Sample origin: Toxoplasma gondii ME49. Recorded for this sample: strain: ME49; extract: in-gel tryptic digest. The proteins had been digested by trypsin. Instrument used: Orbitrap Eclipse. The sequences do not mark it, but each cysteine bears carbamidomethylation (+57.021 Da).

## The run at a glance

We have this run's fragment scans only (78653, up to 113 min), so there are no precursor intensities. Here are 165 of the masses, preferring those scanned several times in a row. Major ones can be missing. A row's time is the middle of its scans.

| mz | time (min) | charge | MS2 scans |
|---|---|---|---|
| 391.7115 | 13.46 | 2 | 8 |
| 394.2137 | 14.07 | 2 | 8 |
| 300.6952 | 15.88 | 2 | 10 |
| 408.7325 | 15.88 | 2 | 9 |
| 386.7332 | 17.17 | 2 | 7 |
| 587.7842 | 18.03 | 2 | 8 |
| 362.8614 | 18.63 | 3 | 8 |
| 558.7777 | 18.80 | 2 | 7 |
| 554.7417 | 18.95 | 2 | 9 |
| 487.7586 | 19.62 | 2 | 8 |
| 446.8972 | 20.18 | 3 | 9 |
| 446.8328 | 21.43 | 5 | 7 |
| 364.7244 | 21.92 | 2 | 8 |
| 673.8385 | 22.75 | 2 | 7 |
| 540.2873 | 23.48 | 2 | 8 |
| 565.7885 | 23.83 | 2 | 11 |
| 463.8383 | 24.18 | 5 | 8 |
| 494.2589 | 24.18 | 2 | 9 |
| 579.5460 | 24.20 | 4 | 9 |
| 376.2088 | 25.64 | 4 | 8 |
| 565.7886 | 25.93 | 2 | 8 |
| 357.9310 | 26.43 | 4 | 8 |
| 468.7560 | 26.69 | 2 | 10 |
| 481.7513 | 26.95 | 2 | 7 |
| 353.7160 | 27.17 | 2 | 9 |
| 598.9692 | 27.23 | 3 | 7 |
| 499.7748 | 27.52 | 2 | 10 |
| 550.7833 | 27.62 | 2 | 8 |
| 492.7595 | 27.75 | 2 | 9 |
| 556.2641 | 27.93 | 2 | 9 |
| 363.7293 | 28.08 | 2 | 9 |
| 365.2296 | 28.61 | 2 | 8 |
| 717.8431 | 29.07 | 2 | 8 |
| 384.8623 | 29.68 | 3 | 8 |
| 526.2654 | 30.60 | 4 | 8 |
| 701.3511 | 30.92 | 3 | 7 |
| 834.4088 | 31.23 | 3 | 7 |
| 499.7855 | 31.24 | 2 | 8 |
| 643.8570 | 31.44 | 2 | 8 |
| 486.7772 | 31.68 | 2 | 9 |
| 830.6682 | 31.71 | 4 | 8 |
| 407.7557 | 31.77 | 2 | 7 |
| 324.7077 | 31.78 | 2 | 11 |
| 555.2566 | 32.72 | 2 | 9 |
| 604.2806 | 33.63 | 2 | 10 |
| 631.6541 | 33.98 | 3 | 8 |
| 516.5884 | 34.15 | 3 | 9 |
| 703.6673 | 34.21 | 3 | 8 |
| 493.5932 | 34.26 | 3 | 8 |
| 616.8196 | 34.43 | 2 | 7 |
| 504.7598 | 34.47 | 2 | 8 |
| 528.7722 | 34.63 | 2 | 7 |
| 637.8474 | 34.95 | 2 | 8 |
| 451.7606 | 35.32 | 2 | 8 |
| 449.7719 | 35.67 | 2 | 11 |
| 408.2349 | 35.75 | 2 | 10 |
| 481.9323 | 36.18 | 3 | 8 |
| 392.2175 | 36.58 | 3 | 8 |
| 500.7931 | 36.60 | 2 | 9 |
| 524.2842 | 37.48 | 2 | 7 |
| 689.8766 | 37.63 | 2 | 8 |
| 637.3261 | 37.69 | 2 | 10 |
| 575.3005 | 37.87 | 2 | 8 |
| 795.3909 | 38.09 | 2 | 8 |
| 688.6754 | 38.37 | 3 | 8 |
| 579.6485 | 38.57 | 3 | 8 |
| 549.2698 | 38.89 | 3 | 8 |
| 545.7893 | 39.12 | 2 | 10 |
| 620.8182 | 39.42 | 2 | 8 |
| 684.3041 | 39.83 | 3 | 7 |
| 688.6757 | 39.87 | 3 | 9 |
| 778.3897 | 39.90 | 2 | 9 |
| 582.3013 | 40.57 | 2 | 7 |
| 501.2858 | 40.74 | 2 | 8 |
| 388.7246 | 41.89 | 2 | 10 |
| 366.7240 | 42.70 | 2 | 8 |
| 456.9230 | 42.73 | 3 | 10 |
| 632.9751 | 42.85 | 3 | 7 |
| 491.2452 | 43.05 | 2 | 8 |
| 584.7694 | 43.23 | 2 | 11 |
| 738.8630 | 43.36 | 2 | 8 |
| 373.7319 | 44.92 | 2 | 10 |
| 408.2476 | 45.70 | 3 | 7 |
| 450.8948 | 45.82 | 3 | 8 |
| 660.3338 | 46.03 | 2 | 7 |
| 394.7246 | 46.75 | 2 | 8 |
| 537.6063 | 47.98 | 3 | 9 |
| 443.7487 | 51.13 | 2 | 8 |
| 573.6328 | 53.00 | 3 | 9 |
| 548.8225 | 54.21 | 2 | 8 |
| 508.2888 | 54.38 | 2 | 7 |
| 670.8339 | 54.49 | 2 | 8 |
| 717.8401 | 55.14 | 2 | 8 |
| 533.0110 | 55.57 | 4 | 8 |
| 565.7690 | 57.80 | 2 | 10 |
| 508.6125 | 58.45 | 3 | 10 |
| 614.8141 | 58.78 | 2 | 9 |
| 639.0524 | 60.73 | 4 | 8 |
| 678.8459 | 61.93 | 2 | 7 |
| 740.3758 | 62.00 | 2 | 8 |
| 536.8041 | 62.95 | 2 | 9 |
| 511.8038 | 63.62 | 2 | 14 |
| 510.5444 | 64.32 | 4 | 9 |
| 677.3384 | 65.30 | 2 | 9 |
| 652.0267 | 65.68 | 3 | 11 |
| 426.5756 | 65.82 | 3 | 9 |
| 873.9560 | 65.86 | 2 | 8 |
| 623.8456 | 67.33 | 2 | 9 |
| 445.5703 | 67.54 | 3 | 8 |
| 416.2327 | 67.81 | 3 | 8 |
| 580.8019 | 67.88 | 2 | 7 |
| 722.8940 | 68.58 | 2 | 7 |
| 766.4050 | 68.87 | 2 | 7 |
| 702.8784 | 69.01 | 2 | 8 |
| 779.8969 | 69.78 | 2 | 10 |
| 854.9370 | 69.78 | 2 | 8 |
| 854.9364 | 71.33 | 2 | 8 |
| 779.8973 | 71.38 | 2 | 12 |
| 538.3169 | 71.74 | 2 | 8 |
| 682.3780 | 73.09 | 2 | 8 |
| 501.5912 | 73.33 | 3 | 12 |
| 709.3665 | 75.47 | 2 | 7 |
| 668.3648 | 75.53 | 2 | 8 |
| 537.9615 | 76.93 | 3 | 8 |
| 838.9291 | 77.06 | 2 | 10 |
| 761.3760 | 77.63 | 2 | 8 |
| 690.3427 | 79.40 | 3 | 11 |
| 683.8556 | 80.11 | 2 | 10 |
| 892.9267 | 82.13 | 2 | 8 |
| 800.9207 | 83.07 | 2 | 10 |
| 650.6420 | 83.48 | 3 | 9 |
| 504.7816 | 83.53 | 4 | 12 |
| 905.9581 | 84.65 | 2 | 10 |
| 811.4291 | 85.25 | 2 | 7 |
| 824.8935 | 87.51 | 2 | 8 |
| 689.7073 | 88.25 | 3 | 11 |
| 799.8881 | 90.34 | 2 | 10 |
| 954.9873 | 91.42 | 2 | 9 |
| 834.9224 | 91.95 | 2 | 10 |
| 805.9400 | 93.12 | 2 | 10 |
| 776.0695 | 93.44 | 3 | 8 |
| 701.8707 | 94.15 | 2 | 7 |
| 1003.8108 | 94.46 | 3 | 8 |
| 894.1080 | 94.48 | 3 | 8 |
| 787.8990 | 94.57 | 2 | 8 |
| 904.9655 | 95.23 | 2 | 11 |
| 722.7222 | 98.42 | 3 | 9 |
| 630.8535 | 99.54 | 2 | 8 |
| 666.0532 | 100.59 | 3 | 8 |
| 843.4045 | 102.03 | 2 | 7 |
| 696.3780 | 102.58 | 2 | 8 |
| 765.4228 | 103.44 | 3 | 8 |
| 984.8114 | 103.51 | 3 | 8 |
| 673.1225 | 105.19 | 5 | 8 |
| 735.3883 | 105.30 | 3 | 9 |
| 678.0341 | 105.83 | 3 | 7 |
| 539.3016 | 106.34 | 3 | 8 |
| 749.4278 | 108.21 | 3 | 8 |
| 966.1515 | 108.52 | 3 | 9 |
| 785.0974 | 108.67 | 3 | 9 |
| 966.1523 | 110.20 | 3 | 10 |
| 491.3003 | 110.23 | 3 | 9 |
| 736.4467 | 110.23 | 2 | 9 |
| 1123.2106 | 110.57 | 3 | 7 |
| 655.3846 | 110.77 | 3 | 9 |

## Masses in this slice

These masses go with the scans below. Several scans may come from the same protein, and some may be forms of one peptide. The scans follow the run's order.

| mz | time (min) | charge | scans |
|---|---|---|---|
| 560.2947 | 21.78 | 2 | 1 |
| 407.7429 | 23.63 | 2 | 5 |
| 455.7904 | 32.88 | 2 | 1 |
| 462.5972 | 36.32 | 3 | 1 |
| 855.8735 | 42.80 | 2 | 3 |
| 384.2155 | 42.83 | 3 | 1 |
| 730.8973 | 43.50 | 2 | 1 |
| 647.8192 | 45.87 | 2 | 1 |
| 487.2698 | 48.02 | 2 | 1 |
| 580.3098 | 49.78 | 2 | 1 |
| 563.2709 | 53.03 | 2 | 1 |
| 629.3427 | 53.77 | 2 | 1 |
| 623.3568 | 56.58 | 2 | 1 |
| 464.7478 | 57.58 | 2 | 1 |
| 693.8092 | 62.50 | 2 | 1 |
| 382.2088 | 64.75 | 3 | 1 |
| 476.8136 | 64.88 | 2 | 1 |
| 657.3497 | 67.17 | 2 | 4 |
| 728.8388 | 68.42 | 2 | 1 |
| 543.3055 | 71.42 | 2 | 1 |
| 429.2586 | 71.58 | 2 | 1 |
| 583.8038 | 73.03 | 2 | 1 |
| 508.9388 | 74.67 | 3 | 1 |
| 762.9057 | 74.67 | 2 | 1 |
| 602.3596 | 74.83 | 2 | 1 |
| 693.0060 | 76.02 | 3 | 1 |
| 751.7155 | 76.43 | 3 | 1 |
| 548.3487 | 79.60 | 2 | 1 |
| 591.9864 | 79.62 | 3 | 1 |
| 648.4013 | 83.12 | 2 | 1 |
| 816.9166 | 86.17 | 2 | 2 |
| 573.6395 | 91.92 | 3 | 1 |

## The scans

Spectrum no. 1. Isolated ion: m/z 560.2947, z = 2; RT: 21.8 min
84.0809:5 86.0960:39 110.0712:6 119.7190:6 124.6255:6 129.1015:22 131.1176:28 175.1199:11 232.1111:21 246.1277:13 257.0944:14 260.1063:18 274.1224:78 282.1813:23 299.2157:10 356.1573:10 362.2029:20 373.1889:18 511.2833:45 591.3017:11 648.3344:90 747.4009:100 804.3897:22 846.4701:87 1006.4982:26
Peak assignments: y8 (747.4009); y7 (648.3344); y9 (846.4701); b2 (274.1224); L/I immonium (86.0960); y10 (1006.4982); y1-H2O (129.1015); CV-CO internal (232.1111); y4 (362.2029); CV internal (260.1063); b3 (373.1889); a2 (246.1277); K-NH3 immonium (84.0809)
Top hit: ICVVGTQSAGK
ID confidence: near certain, 99%
Protein: Dynamin-related protein DRPB (DRPB, A0A125YT62)

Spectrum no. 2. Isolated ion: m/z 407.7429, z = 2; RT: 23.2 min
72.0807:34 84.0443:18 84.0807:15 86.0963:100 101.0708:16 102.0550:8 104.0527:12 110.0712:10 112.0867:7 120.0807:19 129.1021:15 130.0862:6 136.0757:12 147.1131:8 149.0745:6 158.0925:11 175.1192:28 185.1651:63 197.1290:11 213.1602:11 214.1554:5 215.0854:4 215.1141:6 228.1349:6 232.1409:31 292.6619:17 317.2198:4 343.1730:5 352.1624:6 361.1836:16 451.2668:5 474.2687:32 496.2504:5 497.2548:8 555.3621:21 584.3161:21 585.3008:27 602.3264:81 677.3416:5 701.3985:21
Peak assignments: L/I immonium (86.0963); y5 (602.3264); a2 (185.1651); V immonium (72.0807); y4 (474.2687); y2 (232.1409); y1 (175.1192); y5-NH3 (585.3008); y5-H2O (584.3161); y6 (701.3985); E-H2O immonium (84.0443); y5-H2O^2 (292.6619); Q immonium (101.0708); y3 (361.1836); b2 (213.1602); y1-NH3 (158.0925); E immonium (102.0550); R-NH3 immonium (112.0867); y2-NH3 (215.1141); VQ internal (228.1349); y3-H2O (343.1730)
Top hit: LVQLEGR
ID confidence: near certain, 99%
Protein: Symplekin C-terminal domain-containing protein (TGME49_247330, S8ERS2)

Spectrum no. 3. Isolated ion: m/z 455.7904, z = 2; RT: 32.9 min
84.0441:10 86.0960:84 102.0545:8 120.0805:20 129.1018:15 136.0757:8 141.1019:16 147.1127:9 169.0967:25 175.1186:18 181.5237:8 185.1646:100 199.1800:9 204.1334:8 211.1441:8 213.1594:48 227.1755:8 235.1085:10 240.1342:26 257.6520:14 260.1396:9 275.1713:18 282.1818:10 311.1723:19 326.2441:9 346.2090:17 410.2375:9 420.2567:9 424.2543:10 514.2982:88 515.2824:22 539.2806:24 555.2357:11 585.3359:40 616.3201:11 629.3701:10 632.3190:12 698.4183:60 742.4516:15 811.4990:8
Peak assignments: a2 (185.1646); y6 (514.2982); L/I immonium (86.0960); y8 (698.4183); b2 (213.1594); y7 (585.3359); APA internal (240.1342); AP internal (169.0967); APAA internal (311.1723); y3 (275.1713); y4 (346.2090); AP-CO internal (141.1019); y1-H2O (129.1018); y6^2 (257.6520); LAP internal (282.1818); b3 (326.2441); LL-CO internal (199.1800); y1 (147.1127); y2 (204.1334); LL internal (227.1755); y9 (811.4990)
Top hit: VLLAPAAAGK
ID confidence: near certain, 99%
Protein: Uncharacterized protein (TGME49_267650, S8EYV4)

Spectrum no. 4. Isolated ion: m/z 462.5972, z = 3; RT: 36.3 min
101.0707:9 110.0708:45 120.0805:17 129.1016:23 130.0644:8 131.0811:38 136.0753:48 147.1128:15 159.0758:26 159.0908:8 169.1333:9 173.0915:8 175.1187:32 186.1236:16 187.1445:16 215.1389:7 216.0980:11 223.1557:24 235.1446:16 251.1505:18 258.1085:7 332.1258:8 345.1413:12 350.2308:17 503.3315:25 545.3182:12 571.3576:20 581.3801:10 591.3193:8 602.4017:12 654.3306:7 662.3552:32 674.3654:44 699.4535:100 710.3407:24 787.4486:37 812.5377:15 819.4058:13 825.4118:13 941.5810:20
Peak assignments: y6 (699.4535); a2 (131.0811); b2 (159.0758); y4 (503.3315); y1-H2O (129.1016); y8 (941.5810); y6^2 (350.2308); y1 (147.1128); y7 (812.5377); SQE internal (345.1413); y5 (602.4017); Q immonium (101.0707)
Top hit: SAASQELPVSLRK
ID confidence: near certain, 99%
Protein: Symplekin C-terminal domain-containing protein (TGME49_247330, S8ERS2)

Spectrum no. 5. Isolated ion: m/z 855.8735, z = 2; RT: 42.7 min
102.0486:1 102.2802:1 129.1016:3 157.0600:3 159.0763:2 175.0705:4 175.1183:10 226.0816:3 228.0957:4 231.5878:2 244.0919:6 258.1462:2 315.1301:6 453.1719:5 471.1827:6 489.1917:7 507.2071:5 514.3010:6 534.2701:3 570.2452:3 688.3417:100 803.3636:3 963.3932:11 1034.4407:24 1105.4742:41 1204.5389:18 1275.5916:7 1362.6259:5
Peak assignments: y6 (688.3417); y10 (1105.4742); y9 (1034.4407); y11 (1204.5389); y8 (963.3932); y1 (175.1183); b6-H2O (489.1917); y12 (1275.5916); b3-H2O (244.0919); y13 (1362.6259); b6 (507.2071); b2 (175.0705); y7 (803.3636); y4 (534.2701); b2-H2O (157.0600); SA internal (159.0763); SAV internal (258.1462)
Top hit: SSSSSAVAACDPGPFDR
ID confidence: near certain, 99%
Protein: Symplekin C-terminal domain-containing protein (TGME49_247330, S8ERS2)

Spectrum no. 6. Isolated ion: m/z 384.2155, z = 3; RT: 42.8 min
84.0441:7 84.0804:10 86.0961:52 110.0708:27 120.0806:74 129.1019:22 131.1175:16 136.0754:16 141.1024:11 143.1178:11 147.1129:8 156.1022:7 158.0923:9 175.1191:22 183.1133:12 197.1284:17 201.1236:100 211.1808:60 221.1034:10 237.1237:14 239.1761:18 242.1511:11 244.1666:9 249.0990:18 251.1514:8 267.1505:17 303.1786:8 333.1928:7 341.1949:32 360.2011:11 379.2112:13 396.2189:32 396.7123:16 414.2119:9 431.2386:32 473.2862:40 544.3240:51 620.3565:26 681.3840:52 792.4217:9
Peak assignments: a2 (201.1236); y5 (681.3840); L/I immonium (86.0961); y4 (544.3240); y3 (431.2386); y5^2 (341.1949); H immonium (110.0708); y1 (175.1191); y6-NH3^2 (396.7123); LQH internal (379.2112); LQ internal (242.1511); y3-NH3 (414.2119); y6-NH3 (792.4217); y1-NH3 (158.0923); y2 (303.1786); HL internal (251.1514); Q-NH3 immonium (84.0441)
Top hit: DLLQHLQQR
ID confidence: near certain, 99%
Protein: Symplekin C-terminal domain-containing protein (TGME49_247330, S8ERS2)

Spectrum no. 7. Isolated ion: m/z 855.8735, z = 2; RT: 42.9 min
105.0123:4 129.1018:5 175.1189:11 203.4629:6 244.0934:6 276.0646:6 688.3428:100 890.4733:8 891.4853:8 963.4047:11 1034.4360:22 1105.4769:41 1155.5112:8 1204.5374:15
Same precursor as scan 5 and at about the same time. Shared peaks include scan 5's y1, y6, y8, y9, y10 and y11.
Peak assignments: y6 (688.3428); y10 (1105.4769); y9 (1034.4360); y11 (1204.5374); y1 (175.1189); y8 (963.4047); CD internal (276.0646); b3-H2O (244.0934)
Top hit: SSSSSAVAACDPGPFDR
ID confidence: very likely, 90%
Protein: Symplekin C-terminal domain-containing protein (TGME49_247330, S8ERS2)

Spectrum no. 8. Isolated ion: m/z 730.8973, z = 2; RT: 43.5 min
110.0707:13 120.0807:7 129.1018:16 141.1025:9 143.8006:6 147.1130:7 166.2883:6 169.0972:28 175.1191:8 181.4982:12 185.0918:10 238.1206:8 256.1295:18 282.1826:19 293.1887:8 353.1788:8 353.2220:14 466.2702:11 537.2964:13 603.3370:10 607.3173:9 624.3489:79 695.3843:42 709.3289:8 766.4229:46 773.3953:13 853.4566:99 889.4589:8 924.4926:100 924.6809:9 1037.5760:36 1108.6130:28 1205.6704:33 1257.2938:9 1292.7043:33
Peak assignments: y10 (924.4926); y9 (853.4566); y6 (624.3489); b8 (695.3843); y11 (1037.5760); y14 (1292.7043); y13 (1205.6704); b2 (169.0972); y12 (1108.6130); PAL internal (282.1826); b3 (256.1295); PALA internal (353.2220); b6 (537.2964); PSPAL internal (466.2702); y13^2 (603.3370); PS internal (185.0918); a2 (141.1025); y6-NH3 (607.3173); b4 (353.1788); b3-H2O (238.1206); y1 (175.1191)
Top hit: APSPALASAAPPSAPR
ID confidence: near certain, 99%
Protein: Symplekin C-terminal domain-containing protein (TGME49_247330, S8ERS2)

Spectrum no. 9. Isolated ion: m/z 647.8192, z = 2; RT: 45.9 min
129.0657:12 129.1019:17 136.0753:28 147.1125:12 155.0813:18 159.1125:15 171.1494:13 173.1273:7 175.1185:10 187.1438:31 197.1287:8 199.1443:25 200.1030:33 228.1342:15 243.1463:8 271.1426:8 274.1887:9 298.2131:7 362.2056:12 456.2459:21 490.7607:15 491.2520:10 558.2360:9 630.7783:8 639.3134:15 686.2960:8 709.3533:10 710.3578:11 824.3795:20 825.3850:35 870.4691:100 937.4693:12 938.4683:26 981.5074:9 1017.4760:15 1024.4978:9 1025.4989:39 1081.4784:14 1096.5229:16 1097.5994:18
Peak assignments: b3 (200.1030); y7 (824.3795); y1-H2O (129.1019); prec-NH3^2 (639.3134); y1 (147.1125); y3 (362.2056); y8 (937.4693); b2 (129.0657); y6 (709.3533); y4 (491.2520); y9 (1024.4978); a4 (243.1463); b4 (271.1426)
Top hit: AGAASLDAFESQK
ID confidence: near certain, 99%
Protein: Symplekin C-terminal domain-containing protein (TGME49_247330, S8ERS2)

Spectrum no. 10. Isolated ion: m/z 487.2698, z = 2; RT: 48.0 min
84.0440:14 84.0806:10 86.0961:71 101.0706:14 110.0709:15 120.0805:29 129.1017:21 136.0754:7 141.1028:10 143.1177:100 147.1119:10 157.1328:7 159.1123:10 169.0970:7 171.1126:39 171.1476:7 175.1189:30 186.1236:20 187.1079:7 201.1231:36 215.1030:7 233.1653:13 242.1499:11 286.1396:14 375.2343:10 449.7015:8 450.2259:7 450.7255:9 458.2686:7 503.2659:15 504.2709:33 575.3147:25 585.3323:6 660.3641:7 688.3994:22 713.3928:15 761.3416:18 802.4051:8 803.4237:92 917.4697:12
Peak assignments: a2 (143.1177); y7 (803.4237); L/I immonium (86.0961); b2 (171.1126); SL internal (201.1231); y1 (175.1189); y5 (575.3147); y6 (688.3994); E-H2O immonium (84.0440); b3 (286.1396); y3 (375.2343); VD internal (215.1030); VD-CO internal (187.1079)
Top hit: AVDLAESLR
ID confidence: near certain, 99%
Protein: Uncharacterized protein (TGME49_267650, S8EYV4)

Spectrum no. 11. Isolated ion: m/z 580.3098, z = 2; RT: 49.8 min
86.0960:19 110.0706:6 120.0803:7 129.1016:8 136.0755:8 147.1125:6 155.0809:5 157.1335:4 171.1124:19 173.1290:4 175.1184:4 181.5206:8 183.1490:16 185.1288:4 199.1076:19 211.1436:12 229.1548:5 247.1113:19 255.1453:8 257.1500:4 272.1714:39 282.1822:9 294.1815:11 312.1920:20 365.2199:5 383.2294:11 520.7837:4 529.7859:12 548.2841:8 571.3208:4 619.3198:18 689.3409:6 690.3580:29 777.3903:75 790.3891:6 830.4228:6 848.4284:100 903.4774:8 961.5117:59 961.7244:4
Peak assignments: y8 (848.4284); y7 (777.3903); y9 (961.5117); y2 (272.1714); y6 (690.3580); b3 (312.1920); a2 (171.1124); L/I immonium (86.0960); b2 (199.1076); y5 (619.3198); PL-CO internal (183.1490); PL internal (211.1436); y10^2 (529.7859); b4 (383.2294); b3-H2O (294.1815); PLA internal (282.1822); y2-NH3 (255.1453); y4 (548.2841); F immonium (120.0803); y8-H2O (830.4228); b4-H2O (365.2199); LA internal (185.1288); LA-CO internal (157.1335); y10-H2O^2 (520.7837); y1 (175.1184)
Top hit: TPLASAAFEPR
ID confidence: near certain, 99%
Protein: Uncharacterized protein (TGME49_267650, S8EYV4)

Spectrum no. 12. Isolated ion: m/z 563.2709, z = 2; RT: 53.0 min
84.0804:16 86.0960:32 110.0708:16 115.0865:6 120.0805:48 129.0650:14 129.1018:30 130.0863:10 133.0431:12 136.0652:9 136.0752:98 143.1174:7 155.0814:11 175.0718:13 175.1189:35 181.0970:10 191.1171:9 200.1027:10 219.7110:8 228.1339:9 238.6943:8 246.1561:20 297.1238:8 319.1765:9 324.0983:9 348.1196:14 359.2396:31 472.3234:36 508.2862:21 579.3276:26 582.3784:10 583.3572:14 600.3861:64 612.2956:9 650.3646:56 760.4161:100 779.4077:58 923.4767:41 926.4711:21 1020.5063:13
Peak assignments: y6 (760.4161); Y immonium (136.0752); y5 (600.3861); y7 (923.4767); y4 (472.3234); y1 (175.1189); L/I immonium (86.0960); y3 (359.2396); y2 (246.1561); y5-NH3 (583.3572); b3-H2O (348.1196); a2 (175.0718); C(cam) immonium (133.0431)
Top hit: DSYCQLLAR
ID confidence: near certain, 99%
Protein: Symplekin C-terminal domain-containing protein (TGME49_247330, S8ERS2)
Further peaks fit a co-eluting peptide: AGAFEAAGLYR, 2+, precursor 563.29. Ions: b2 (129.0650); b3 (200.1027); y4 (508.2862); y5 (579.3276); y6 (650.3646); y7 (779.4077); y8 (926.4711)

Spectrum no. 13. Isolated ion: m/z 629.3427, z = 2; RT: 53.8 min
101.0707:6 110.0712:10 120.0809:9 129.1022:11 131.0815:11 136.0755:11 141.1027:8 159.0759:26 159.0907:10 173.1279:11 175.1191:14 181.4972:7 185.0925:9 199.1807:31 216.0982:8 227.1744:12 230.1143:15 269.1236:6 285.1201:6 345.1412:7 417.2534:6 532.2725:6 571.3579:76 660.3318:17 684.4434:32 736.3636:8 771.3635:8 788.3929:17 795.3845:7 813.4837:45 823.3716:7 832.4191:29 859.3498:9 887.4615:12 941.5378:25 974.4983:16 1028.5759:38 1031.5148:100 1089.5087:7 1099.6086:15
Relative to scan 4, the neutral mass is about 128.10 Da lighter. Recurring here: that scan's b2. Moved by the same mass: that scan's y6 to 571.3579 (y5 here), y7 to 684.4434 (y6 here), y8 to 813.4837 (y7 here).
Peak assignments: y5 (571.3579); y7 (813.4837); y9 (1028.5759); y6 (684.4434); b2 (159.0759); y8 (941.5378); y10 (1099.6086); b3 (230.1143); y1 (175.1191); a2 (131.0815); SQ internal (216.0982); SQE internal (345.1412); Q immonium (101.0707)
Top hit: SAASQELPVSLR
ID confidence: near certain, 99%
Protein: Symplekin C-terminal domain-containing protein (TGME49_247330, S8ERS2)

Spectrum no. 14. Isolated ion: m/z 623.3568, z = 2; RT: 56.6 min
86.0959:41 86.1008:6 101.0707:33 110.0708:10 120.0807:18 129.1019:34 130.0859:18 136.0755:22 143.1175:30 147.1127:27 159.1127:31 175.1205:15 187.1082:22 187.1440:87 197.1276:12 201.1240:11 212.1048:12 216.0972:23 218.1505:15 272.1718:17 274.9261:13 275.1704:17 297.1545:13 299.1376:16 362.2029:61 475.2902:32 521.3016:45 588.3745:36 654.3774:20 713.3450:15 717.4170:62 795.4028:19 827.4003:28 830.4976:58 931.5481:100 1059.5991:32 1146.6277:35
Peak assignments: y8 (931.5481); y6 (717.4170); y3 (362.2029); y7 (830.4976); y9-H2O^2 (521.3016); L/I immonium (86.0959); y5 (588.3745); y10 (1146.6277); y1-H2O (129.1019); Q immonium (101.0707); y9 (1059.5991); y4 (475.2902); a2 (159.1127); y1 (147.1127); SQ internal (216.0972); b2 (187.1082); y1-NH3 (130.0859); y2 (275.1704); b3-H2O (297.1545); LS internal (201.1240)
Top hit: VSQTLELLSQK
ID confidence: near certain, 99%
Protein: Dynamin-related protein DRPB (DRPB, A0A125YT62)

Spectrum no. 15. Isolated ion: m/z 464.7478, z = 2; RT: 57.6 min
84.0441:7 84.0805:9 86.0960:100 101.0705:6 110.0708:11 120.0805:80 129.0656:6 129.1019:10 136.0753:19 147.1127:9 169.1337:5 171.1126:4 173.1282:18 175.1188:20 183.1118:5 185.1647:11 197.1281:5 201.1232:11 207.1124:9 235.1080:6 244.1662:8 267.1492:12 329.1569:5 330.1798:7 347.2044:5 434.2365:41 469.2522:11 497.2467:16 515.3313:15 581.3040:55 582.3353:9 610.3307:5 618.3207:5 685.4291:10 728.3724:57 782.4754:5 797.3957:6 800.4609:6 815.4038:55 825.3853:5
Peak assignments: L/I immonium (86.0960); F immonium (120.0805); y6 (728.3724); y7 (815.4038); y5 (581.3040); y4 (434.2365); y1 (175.1188); a2 (173.1282); b2 (201.1232); SF-CO internal (207.1124); b3-H2O (330.1798); SF internal (235.1080); y7-H2O (797.3957); y3 (347.2044); b2-H2O (183.1118)
Top hit: LSFFSTAR
ID confidence: near certain, 99%
Protein: Uncharacterized protein (TGME49_267650, S8EYV4)

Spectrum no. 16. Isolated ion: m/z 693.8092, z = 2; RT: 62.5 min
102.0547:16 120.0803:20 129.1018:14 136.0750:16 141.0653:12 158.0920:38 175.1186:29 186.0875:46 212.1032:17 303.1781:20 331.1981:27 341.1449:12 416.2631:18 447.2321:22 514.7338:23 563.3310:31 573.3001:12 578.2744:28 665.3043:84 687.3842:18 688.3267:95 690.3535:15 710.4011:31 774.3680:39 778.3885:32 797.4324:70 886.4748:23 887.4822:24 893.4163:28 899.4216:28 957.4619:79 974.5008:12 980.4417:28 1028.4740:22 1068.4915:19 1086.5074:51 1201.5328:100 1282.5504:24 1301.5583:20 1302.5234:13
Peak assignments: y9 (1201.5328); y7 (957.4619); y6 (797.4324); y8 (1086.5074); b2 (186.0875); a2 (158.0920); y4 (563.3310); y5 (710.4011); y1 (175.1186); y2 (303.1781); F immonium (120.0803); y8-H2O (1068.4915); y3 (416.2631); E immonium (102.0547)
Top hit: NADECSFFLQR
ID confidence: near certain, 99%
Protein: Symplekin C-terminal domain-containing protein (TGME49_247330, S8ERS2)
Further peaks fit a co-eluting peptide: RVWMDPNEASDISMANSR, 3+, precursor 693.65. Ions: y4 (447.2321); b4 (573.3001); y5 (578.2744); y6 (665.3043); b5 (688.3267); y7 (778.3885); y8 (893.4163); b7 (899.4216); y9 (980.4417); b11 (1301.5583)

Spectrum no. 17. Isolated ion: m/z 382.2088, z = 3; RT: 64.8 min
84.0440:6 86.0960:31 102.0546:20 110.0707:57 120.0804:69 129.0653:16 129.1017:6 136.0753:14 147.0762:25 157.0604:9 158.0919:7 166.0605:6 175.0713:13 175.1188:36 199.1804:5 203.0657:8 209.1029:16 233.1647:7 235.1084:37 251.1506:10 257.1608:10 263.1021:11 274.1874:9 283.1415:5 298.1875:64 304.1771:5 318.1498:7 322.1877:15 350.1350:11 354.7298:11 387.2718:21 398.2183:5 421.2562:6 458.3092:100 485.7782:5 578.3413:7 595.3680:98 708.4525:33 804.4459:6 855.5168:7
Peak assignments: y4 (458.3092); y5 (595.3680); F immonium (120.0804); y5^2 (298.1875); H immonium (110.0707); DF-CO internal (235.1084); y1 (175.1188); y6 (708.4525); L/I immonium (86.0960); a2 (147.0762); y3 (387.2718); HA internal (209.1029); LHA internal (322.1877); b2 (175.0713); DF internal (263.1021); y6^2 (354.7298); SDF internal (350.1350); LH internal (251.1506); y2-NH3 (257.1608); b2-H2O (157.0604); y2 (274.1874); SD internal (203.0657); y1-NH3 (158.0919); y7 (855.5168); y5-NH3 (578.3413); HALV internal (421.2562); FLH internal (398.2183); y8^2 (485.7782)
Top hit: SSDFLHALVR
ID confidence: near certain, 99%
Protein: Uncharacterized protein (TGME49_267650, S8EYV4)

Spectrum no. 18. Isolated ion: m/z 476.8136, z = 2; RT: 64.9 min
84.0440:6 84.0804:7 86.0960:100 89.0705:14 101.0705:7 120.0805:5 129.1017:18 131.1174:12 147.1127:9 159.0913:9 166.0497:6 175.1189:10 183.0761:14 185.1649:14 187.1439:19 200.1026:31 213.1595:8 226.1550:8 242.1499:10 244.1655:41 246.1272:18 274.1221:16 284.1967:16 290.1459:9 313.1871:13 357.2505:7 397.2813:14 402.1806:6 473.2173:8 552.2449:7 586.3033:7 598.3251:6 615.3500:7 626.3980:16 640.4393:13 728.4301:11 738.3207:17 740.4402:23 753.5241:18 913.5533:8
Peak assignments: L/I immonium (86.0960); y2 (244.1655); b2 (200.1026); y1-H2O (129.1017); y7 (753.5241); LAV internal (284.1967); b2-NH3 (183.0761); LAVL internal (397.2813); VL-CO internal (185.1649); b3 (313.1871); y6 (640.4393); QL internal (242.1499); y1 (147.1127); VL internal (213.1595); y2-H2O (226.1550); K-NH3 immonium (84.0804); y3 (357.2505); Q immonium (101.0705); Q-NH3 immonium (84.0440)
Top hit: AQLAVLLPK
ID confidence: near certain, 99%
Protein: Symplekin C-terminal domain-containing protein (TGME49_247330, S8ERS2)

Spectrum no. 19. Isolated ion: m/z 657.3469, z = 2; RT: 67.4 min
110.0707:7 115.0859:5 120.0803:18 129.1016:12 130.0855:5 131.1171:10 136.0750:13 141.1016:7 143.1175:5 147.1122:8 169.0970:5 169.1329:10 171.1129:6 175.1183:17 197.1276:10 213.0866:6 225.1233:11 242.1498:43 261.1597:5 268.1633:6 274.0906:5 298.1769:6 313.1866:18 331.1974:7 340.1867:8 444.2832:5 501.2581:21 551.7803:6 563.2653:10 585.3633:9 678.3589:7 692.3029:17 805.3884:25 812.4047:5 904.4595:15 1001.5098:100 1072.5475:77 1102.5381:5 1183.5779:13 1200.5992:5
Peak assignments: y8 (1001.5098); y9 (1072.5475); b2 (242.1498); y6 (805.3884); y8^2 (501.2581); b3 (313.1866); y5 (692.3029); y1 (175.1183); y7 (904.4595); y10-NH3 (1183.5779); b2-NH3 (225.1233); PV internal (197.1276); y4 (563.2653); PV-CO internal (169.1329); AP-CO internal (141.1016); APV internal (268.1633); AP internal (169.0970); y10 (1200.5992)
Top hit: IQAPVIECLDR
ID confidence: near certain, 99%
Protein: Dynamin-related protein DRPB (DRPB, A0A125YT62)

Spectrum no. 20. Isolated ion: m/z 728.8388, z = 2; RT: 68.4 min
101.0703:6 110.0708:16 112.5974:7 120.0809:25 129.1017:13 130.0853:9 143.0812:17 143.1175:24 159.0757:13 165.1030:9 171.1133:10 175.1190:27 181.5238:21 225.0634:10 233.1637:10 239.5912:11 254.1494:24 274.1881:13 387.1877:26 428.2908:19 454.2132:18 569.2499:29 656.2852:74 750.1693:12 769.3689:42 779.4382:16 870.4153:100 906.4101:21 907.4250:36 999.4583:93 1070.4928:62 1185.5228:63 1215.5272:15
Peak assignments: y7 (870.4153); y8 (999.4583); y5 (656.2852); y10 (1185.5228); y9 (1070.4928); y6 (769.3689); y4 (569.2499); y1 (175.1190); b4 (387.1877); F immonium (120.0809); b3-H2O (254.1494); b2 (159.0757)
Top hit: ASLDAETLSSFCR
ID confidence: near certain, 99%
Protein: Symplekin C-terminal domain-containing protein (TGME49_247330, S8ERS2)

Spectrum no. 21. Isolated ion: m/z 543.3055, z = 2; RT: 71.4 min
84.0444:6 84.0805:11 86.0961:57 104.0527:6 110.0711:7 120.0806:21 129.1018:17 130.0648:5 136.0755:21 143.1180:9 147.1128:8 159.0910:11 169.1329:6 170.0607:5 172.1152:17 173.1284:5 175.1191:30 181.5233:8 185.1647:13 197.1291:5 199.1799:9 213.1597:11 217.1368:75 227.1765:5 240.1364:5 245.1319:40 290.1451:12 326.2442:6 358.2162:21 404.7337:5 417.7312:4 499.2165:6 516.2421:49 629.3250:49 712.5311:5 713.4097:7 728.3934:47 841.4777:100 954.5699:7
Peak assignments: y7 (841.4777); a2 (217.1368); L/I immonium (86.0961); y5 (629.3250); y4 (516.2421); y6 (728.3934); b2 (245.1319); y1 (175.1191); b3 (358.2162); LV-CO internal (185.1647); y2 (290.1451); LV internal (213.1597); IL-CO internal (199.1799); y8 (954.5699); ILV internal (326.2442); M immonium (104.0527); y4-NH3 (499.2165); E-H2O immonium (84.0444); IL internal (227.1765)
Top hit: MILVLPEDR
ID confidence: near certain, 99%
Protein: Symplekin C-terminal domain-containing protein (TGME49_247330, S8ERS2)

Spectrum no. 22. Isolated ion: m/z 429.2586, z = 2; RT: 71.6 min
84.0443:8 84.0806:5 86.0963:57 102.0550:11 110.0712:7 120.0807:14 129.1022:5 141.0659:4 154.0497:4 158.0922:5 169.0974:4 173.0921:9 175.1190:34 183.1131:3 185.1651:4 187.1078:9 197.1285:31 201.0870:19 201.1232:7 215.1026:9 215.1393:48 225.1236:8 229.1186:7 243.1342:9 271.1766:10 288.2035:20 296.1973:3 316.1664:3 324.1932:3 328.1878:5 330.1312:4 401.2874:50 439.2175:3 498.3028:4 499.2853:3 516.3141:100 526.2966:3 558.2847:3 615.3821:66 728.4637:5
Peak assignments: y4 (516.3141); y5 (615.3821); L/I immonium (86.0963); y3 (401.2874); a2 (215.1393); y1 (175.1190); y2 (288.2035); a1 (102.0550); y2-NH3 (271.1766); VD-CO internal (187.1078); b2 (243.1342); VD internal (215.1026); b2-H2O (225.1236); E-H2O immonium (84.0443); DL internal (229.1186); DL-CO internal (201.1232); LVD internal (328.1878); y6 (728.4637); y1-NH3 (158.0922); y4-H2O (498.3028); b3-H2O (324.1932); b4-H2O (439.2175); y4-NH3 (499.2853)
Top hit: ELVDLLR
ID confidence: near certain, 99%
Protein: Symplekin C-terminal domain-containing protein (TGME49_247330, S8ERS2)

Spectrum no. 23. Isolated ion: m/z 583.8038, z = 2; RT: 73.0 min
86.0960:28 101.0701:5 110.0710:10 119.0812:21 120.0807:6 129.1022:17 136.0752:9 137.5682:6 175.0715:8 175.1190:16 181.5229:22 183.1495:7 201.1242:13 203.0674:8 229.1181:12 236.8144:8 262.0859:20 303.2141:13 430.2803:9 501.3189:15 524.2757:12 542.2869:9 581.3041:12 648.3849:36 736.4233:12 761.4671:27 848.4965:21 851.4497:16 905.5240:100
Peak assignments: y9 (905.5240); y6 (648.3849); L/I immonium (86.0960); y7 (761.4671); y8 (848.4965); b2 (262.0859); y1 (175.1190); y5 (501.3189); SL internal (201.1242); y10-H2O^2 (524.2757); y4 (430.2803); F immonium (120.0807)
Top hit: TCGSLFAALAR
ID confidence: near certain, 99%
Protein: Uncharacterized protein (TGME49_267650, S8EYV4)

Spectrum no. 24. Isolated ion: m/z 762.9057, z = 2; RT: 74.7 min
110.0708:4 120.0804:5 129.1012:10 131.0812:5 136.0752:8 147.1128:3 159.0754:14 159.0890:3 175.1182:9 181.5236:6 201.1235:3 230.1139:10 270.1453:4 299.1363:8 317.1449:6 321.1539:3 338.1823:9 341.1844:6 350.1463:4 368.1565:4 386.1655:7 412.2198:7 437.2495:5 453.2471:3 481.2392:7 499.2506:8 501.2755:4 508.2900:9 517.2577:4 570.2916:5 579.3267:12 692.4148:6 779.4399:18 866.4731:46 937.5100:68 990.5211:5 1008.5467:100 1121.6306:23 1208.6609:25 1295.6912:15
Peak assignments: y10 (1008.5467); y9 (937.5100); y8 (866.4731); y12 (1208.6609); y11 (1121.6306); y7 (779.4399); y13 (1295.6912); b2 (159.0754); y5 (579.3267); b3 (230.1139); y1 (175.1182); y4 (508.2900); y2 (338.1823); b6-H2O (499.2506); b4-H2O (299.1363); Y immonium (136.0752); b5-H2O (386.1655); y6 (692.4148); b4 (317.1449); b7-H2O (570.2916); a2 (131.0812); y3 (437.2495); b6 (517.2577); y2-NH3 (321.1539); SL internal (201.1235)
Top hit: SAASSLAASSLAAVYR
ID confidence: near certain, 99%
Protein: Uncharacterized protein (TGME49_267650, S8EYV4)

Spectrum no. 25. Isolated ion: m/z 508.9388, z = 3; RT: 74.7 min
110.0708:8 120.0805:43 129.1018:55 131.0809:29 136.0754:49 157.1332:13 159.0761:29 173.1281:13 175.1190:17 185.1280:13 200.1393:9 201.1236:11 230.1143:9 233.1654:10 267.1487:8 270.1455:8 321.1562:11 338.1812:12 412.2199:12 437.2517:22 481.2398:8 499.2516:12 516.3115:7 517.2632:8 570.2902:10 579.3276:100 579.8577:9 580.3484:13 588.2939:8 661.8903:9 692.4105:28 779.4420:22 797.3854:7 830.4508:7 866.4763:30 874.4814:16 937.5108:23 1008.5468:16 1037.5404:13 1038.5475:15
The same neutral mass as scan 24, in a different charge state and at about the same time. Shared peaks include that scan's y2, y3, y5, y6, y7, y8, y9 and y10.
Peak assignments: y5 (579.3276); Y immonium (136.0754); y8 (866.4763); b2 (159.0761); a2 (131.0809); y6 (692.4105); y9 (937.5108); y7 (779.4420); y3 (437.2517); y1 (175.1190); y10 (1008.5468); LA-CO internal (157.1332); LA internal (185.1280); SL-CO internal (173.1281); y2 (338.1812); b6-H2O (499.2516); SL internal (201.1236); y2-NH3 (321.1562); b7-H2O (570.2902); b3 (230.1143); b6 (517.2632); b7 (588.2939)
Top hit: SAASSLAASSLAAVYR
ID confidence: near certain, 99%
Protein: Uncharacterized protein (TGME49_267650, S8EYV4)

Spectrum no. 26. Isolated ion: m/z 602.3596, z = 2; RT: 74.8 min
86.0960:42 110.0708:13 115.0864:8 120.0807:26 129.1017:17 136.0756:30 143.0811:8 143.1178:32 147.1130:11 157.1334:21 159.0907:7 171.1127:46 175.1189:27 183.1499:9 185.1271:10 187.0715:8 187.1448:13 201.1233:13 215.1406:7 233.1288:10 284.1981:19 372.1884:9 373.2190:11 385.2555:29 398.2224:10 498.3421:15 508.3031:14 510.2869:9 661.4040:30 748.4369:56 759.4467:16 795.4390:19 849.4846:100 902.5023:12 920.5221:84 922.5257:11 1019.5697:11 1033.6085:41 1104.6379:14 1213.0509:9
Peak assignments: y7 (849.4846); y8 (920.5221); y6 (748.4369); b2 (171.1127); L/I immonium (86.0960); y9 (1033.6085); a2 (143.1178); Y immonium (136.0756); y5 (661.4040); y3 (385.2555); y1 (175.1189); AL-CO internal (157.1334); b3 (284.1981); y4 (498.3421); y9-H2O^2 (508.3031); y10 (1104.6379); y8-H2O (902.5023); AL internal (185.1271)
Top hit: VALATSYIPLR
ID confidence: near certain, 99%
Protein: Uncharacterized protein (TGME49_267650, S8EYV4)

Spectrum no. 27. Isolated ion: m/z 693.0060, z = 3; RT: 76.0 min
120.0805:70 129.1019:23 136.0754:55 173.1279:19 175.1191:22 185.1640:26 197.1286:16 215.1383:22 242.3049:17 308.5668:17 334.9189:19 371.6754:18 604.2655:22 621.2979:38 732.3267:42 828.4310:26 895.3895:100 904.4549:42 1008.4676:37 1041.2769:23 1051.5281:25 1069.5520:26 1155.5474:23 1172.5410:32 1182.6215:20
Peak assignments: y7 (895.3895); F immonium (120.0805); Y immonium (136.0754); y6 (732.3267); b9-H2O (904.4549); b6 (621.2979); y8 (1008.4676); b10 (1069.5520); b10-H2O (1051.5281); y9 (1155.5474); y1 (175.1191); y5 (604.2655); b11 (1182.6215); PV internal (197.1286)
Top hit: HPVTADISTFLYQDDQAR
ID confidence: very likely, 90%
Protein: Symplekin C-terminal domain-containing protein (TGME49_247330, S8ERS2)

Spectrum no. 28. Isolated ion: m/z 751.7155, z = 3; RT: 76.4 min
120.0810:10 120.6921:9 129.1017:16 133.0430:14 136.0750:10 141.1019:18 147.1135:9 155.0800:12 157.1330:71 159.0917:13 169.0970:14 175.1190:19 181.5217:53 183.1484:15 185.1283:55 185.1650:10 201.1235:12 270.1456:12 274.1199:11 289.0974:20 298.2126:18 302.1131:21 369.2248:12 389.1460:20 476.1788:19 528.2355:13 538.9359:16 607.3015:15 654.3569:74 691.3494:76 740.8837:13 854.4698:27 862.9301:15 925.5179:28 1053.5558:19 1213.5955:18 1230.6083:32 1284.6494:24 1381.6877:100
Peak assignments: y14 (1381.6877); y14^2 (691.3494); y6 (654.3569); a2 (157.1330); b2 (185.1283); y9 (925.5179); y8 (854.4698); y13 (1284.6494); WD internal (302.1131); ACG internal (289.0974); SWD internal (389.1460); y11 (1053.5558); SSWD internal (476.1788); y12 (1213.5955); PA-CO internal (141.1019); b3 (298.2126); y1-H2O (129.1017); y12^2 (607.3015); C(cam) immonium (133.0430); PA internal (169.0970); W immonium (159.0917); y15^2 (740.8837); LS internal (201.1235); y5-H2O^2 (270.1456); SW internal (274.1199); y1 (147.1135)
Top hit: AILSSWDVPACGAASLPTHATK
ID confidence: near certain, 99%
Protein: Uncharacterized protein (TGME49_267650, S8EYV4)

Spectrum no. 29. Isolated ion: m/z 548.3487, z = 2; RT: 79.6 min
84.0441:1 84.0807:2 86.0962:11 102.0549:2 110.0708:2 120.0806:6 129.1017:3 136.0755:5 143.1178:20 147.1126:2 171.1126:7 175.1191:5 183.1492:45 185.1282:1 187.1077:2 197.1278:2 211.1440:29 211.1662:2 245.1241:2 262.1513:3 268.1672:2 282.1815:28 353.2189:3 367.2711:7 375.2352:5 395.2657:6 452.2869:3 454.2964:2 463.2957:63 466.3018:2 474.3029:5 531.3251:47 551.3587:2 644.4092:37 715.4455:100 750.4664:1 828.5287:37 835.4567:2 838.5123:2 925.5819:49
Peak assignments: y7 (715.4455); y9^2 (463.2957); y9 (925.5819); y5 (531.3251); PL-CO internal (183.1492); y8 (828.5287); y6 (644.4092); PL internal (211.1440); PLA internal (282.1815); a2 (143.1178); L/I immonium (86.0962); b2 (171.1126); PLAL internal (395.2657); y1 (175.1191); y4 (474.3029); y3 (375.2352); b5 (452.2869); y2 (262.1513); b3 (268.1672); y2-NH3 (245.1241); PLALGV internal (551.3587); VP internal (197.1278); LA internal (185.1282)
Top hit: AVPLALGVLSR
ID confidence: near certain, 99%
Protein: Symplekin C-terminal domain-containing protein (TGME49_247330, S8ERS2)

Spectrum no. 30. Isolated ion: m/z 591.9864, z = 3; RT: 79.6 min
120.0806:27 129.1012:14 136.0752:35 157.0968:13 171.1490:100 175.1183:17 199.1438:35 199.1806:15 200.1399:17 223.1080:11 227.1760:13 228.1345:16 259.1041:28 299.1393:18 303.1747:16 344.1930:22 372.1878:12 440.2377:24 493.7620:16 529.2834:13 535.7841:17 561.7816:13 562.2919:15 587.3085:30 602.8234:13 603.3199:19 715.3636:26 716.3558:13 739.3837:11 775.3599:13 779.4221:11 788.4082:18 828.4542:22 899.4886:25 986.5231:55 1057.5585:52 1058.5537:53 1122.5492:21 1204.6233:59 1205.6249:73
Peak assignments: a2 (171.1490); y10 iso1 (1205.6249); y10 (1204.6233); y8 (986.5231); y9 iso1 (1058.5537); y9 (1057.5585); b2 (199.1438); y4 (587.3085); GSN internal (259.1041); F immonium (120.0806); y5 (715.3636); y7 (899.4886); y3 (440.2377); y6 (828.4542); y10^2 iso1 (603.3199); y14^2 (788.4082); NI-CO internal (200.1399); y1 (175.1183); NI internal (228.1345); y2 (303.1747); y8^2 (493.7620); VG-CO internal (129.1012); y9^2 (529.2834); y10^2 (602.8234); VG internal (157.0968); GSNI internal (372.1878)
Top hit: VVGSNIFASALQFHQR
ID confidence: near certain, 99%
Protein: Symplekin C-terminal domain-containing protein (TGME49_247330, S8ERS2)

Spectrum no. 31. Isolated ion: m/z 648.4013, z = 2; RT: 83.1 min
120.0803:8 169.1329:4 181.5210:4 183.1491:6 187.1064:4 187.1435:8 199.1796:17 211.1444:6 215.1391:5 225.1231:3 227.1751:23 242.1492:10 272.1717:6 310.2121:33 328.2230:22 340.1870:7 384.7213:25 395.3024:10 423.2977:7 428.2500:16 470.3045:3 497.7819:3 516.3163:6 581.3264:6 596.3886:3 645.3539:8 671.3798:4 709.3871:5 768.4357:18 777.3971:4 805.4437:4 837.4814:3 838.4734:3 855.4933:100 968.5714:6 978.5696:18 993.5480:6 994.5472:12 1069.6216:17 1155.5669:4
Peak assignments: y7 (855.4933); b3-H2O (310.2121); b2 (227.1751); b3 (328.2230); a2 (199.1796); y9 (1069.6216); y7^2 (428.2500); LQ internal (242.1492); LT-CO internal (187.1435); y5 (645.3539); PLE internal (340.1870); b4-H2O (423.2977); IP-CO internal (183.1491); y4 (516.3163); y8 (968.5714); PLELQ internal (581.3264); IP internal (211.1444); PLELQQ internal (709.3871); LT internal (215.1391); y7-NH3 (838.4734); y7-H2O (837.4814)
Top hit: LLTIPLELQQK
ID confidence: near certain, 99%
Protein: Symplekin C-terminal domain-containing protein (TGME49_247330, S8ERS2)

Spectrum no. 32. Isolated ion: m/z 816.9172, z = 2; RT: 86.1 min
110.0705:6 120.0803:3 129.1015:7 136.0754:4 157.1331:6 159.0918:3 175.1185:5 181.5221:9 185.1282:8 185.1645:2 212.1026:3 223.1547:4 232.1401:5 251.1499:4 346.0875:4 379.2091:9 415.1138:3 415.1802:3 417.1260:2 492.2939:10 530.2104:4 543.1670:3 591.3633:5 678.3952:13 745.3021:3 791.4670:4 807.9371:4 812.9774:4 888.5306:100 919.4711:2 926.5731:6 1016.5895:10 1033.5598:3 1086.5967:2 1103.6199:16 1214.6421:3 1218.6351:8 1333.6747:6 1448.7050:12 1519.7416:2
Peak assignments: y8 (888.5306); y10 (1103.6199); y6 (678.3952); y13 (1448.7050); y4 (492.2939); y9 (1016.5895); y3 (379.2091); b2 (185.1282); y11 (1218.6351); a2 (157.1331); y12 (1333.6747); y1 (175.1185); y5 (591.3633); y2 (232.1401); DDD internal (346.0875); b5 (530.2104); b4 (415.1802); b7 (745.3021); F immonium (120.0803); y14 (1519.7416); y10-NH3 (1086.5967); ADDD internal (417.1260)
Top hit: IADDDSQPISVIFGR
ID confidence: near certain, 99%
Protein: Symplekin C-terminal domain-containing protein (TGME49_247330, S8ERS2)

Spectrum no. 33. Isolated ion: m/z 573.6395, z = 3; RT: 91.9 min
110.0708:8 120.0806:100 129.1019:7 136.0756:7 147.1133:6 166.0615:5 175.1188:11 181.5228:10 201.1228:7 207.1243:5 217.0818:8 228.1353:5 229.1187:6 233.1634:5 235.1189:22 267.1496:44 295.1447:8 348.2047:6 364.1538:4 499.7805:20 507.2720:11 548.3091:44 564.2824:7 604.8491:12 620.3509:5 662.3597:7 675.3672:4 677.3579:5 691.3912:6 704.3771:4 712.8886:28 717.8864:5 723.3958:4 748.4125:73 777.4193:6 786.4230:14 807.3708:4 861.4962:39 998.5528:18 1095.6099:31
Peak assignments: F immonium (120.0806); y7 (748.4125); y10^2 (548.3091); a2 (267.1496); y8 (861.4962); y10 (1095.6099); y13^2 (712.8886); PH internal (235.1189); y9^2 (499.7805); y9 (998.5528); y14^2 (786.4230); y11^2 (604.8491); y4 (507.2720); y1 (175.1188); b2 (295.1447); TD internal (217.0818); H immonium (110.0708); DL-CO internal (201.1228); y12^2 (662.3597); LPH internal (348.2047); y6 (691.3912); DL internal (229.1187); y14-H2O^2 (777.4193); y5 (620.3509); PH-CO internal (207.1243); FTD internal (364.1538); y13-NH3^2 (704.3771)
Top hit: FFTDLPHIGALGFQR
ID confidence: near certain, 99%
Protein: Symplekin C-terminal domain-containing protein (TGME49_247330, S8ERS2)

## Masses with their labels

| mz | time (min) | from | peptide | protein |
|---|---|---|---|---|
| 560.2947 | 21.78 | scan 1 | ICVVGTQSAGK | DRPB |
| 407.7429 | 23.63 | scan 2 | LVQLEGR | Symplekin C-terminal domain-containing protein (S8ERS2) |
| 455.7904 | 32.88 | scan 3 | VLLAPAAAGK | Uncharacterized protein (S8EYV4) |
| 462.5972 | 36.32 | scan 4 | SAASQELPVSLRK | Symplekin C-terminal domain-containing protein (S8ERS2) |
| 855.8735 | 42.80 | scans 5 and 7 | SSSSSAVAACDPGPFDR | Symplekin C-terminal domain-containing protein (S8ERS2) |
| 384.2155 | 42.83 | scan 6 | DLLQHLQQR | Symplekin C-terminal domain-containing protein (S8ERS2) |
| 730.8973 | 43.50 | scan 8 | APSPALASAAPPSAPR | Symplekin C-terminal domain-containing protein (S8ERS2) |
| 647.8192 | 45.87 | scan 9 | AGAASLDAFESQK | Symplekin C-terminal domain-containing protein (S8ERS2) |
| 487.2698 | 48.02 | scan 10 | AVDLAESLR | Uncharacterized protein (S8EYV4) |
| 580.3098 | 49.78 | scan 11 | TPLASAAFEPR | Uncharacterized protein (S8EYV4) |
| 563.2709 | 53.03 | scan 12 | DSYCQLLAR | Symplekin C-terminal domain-containing protein (S8ERS2) |
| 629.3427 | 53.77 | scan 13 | SAASQELPVSLR | Symplekin C-terminal domain-containing protein (S8ERS2) |
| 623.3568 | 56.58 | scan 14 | VSQTLELLSQK | DRPB |
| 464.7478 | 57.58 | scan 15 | LSFFSTAR | Uncharacterized protein (S8EYV4) |
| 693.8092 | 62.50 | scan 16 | NADECSFFLQR | Symplekin C-terminal domain-containing protein (S8ERS2) |
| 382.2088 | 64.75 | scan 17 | SSDFLHALVR | Uncharacterized protein (S8EYV4) |
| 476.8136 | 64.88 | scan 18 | AQLAVLLPK | Symplekin C-terminal domain-containing protein (S8ERS2) |
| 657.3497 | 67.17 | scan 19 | IQAPVIECLDR | DRPB |
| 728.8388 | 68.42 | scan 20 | ASLDAETLSSFCR | Symplekin C-terminal domain-containing protein (S8ERS2) |
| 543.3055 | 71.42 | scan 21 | MILVLPEDR | Symplekin C-terminal domain-containing protein (S8ERS2) |
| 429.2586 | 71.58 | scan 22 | ELVDLLR | Symplekin C-terminal domain-containing protein (S8ERS2) |
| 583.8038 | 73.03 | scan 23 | TCGSLFAALAR | Uncharacterized protein (S8EYV4) |
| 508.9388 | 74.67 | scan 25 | SAASSLAASSLAAVYR | Uncharacterized protein (S8EYV4) |
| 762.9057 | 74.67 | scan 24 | SAASSLAASSLAAVYR | Uncharacterized protein (S8EYV4) |
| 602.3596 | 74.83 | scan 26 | VALATSYIPLR | Uncharacterized protein (S8EYV4) |
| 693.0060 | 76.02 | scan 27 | HPVTADISTFLYQDDQAR | Symplekin C-terminal domain-containing protein (S8ERS2) |
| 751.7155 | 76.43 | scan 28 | AILSSWDVPACGAASLPTHATK | Uncharacterized protein (S8EYV4) |
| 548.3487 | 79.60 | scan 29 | AVPLALGVLSR | Symplekin C-terminal domain-containing protein (S8ERS2) |
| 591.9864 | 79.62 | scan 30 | VVGSNIFASALQFHQR | Symplekin C-terminal domain-containing protein (S8ERS2) |
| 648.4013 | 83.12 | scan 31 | LLTIPLELQQK | Symplekin C-terminal domain-containing protein (S8ERS2) |
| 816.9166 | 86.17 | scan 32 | IADDDSQPISVIFGR | Symplekin C-terminal domain-containing protein (S8ERS2) |
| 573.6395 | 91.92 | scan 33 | FFTDLPHIGALGFQR | Symplekin C-terminal domain-containing protein (S8ERS2) |

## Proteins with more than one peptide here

- Scans 1, 14 and 19: 3 peptides of Dynamin-related protein DRPB (DRPB, A0A125YT62). These scans cover residues 63-73 and 464-485 of its 860 residues.
- Scans 2, 4, 5, 6, 7, 8, 9, 12, 13, 16, 18, 20, 21, 22, 27, 29, 30, 31, 32 and 33: 19 peptides of Symplekin C-terminal domain-containing protein (TGME49_247330, S8ERS2). These scans cover residues 55-70, 207-224, 601-607, 770-780, 991-1006, 1079-1104, 1241-1264, 1389-1405, 1488-1500, 1665-1673, 1691-1701, 1768-1782, 1839-1847 and 1850-1876 of its 1891 residues.
- Scans 3, 10, 11, 15, 17, 23, 24, 25, 26 and 28: 9 peptides of Uncharacterized protein (TGME49_267650, S8EYV4). These scans cover residues 1620-1629, 1714-1722, 2176-2186, 2225-2235, 2403-2413, 2696-2711, 2803-2832 and 2861-2870 of its 3032 residues.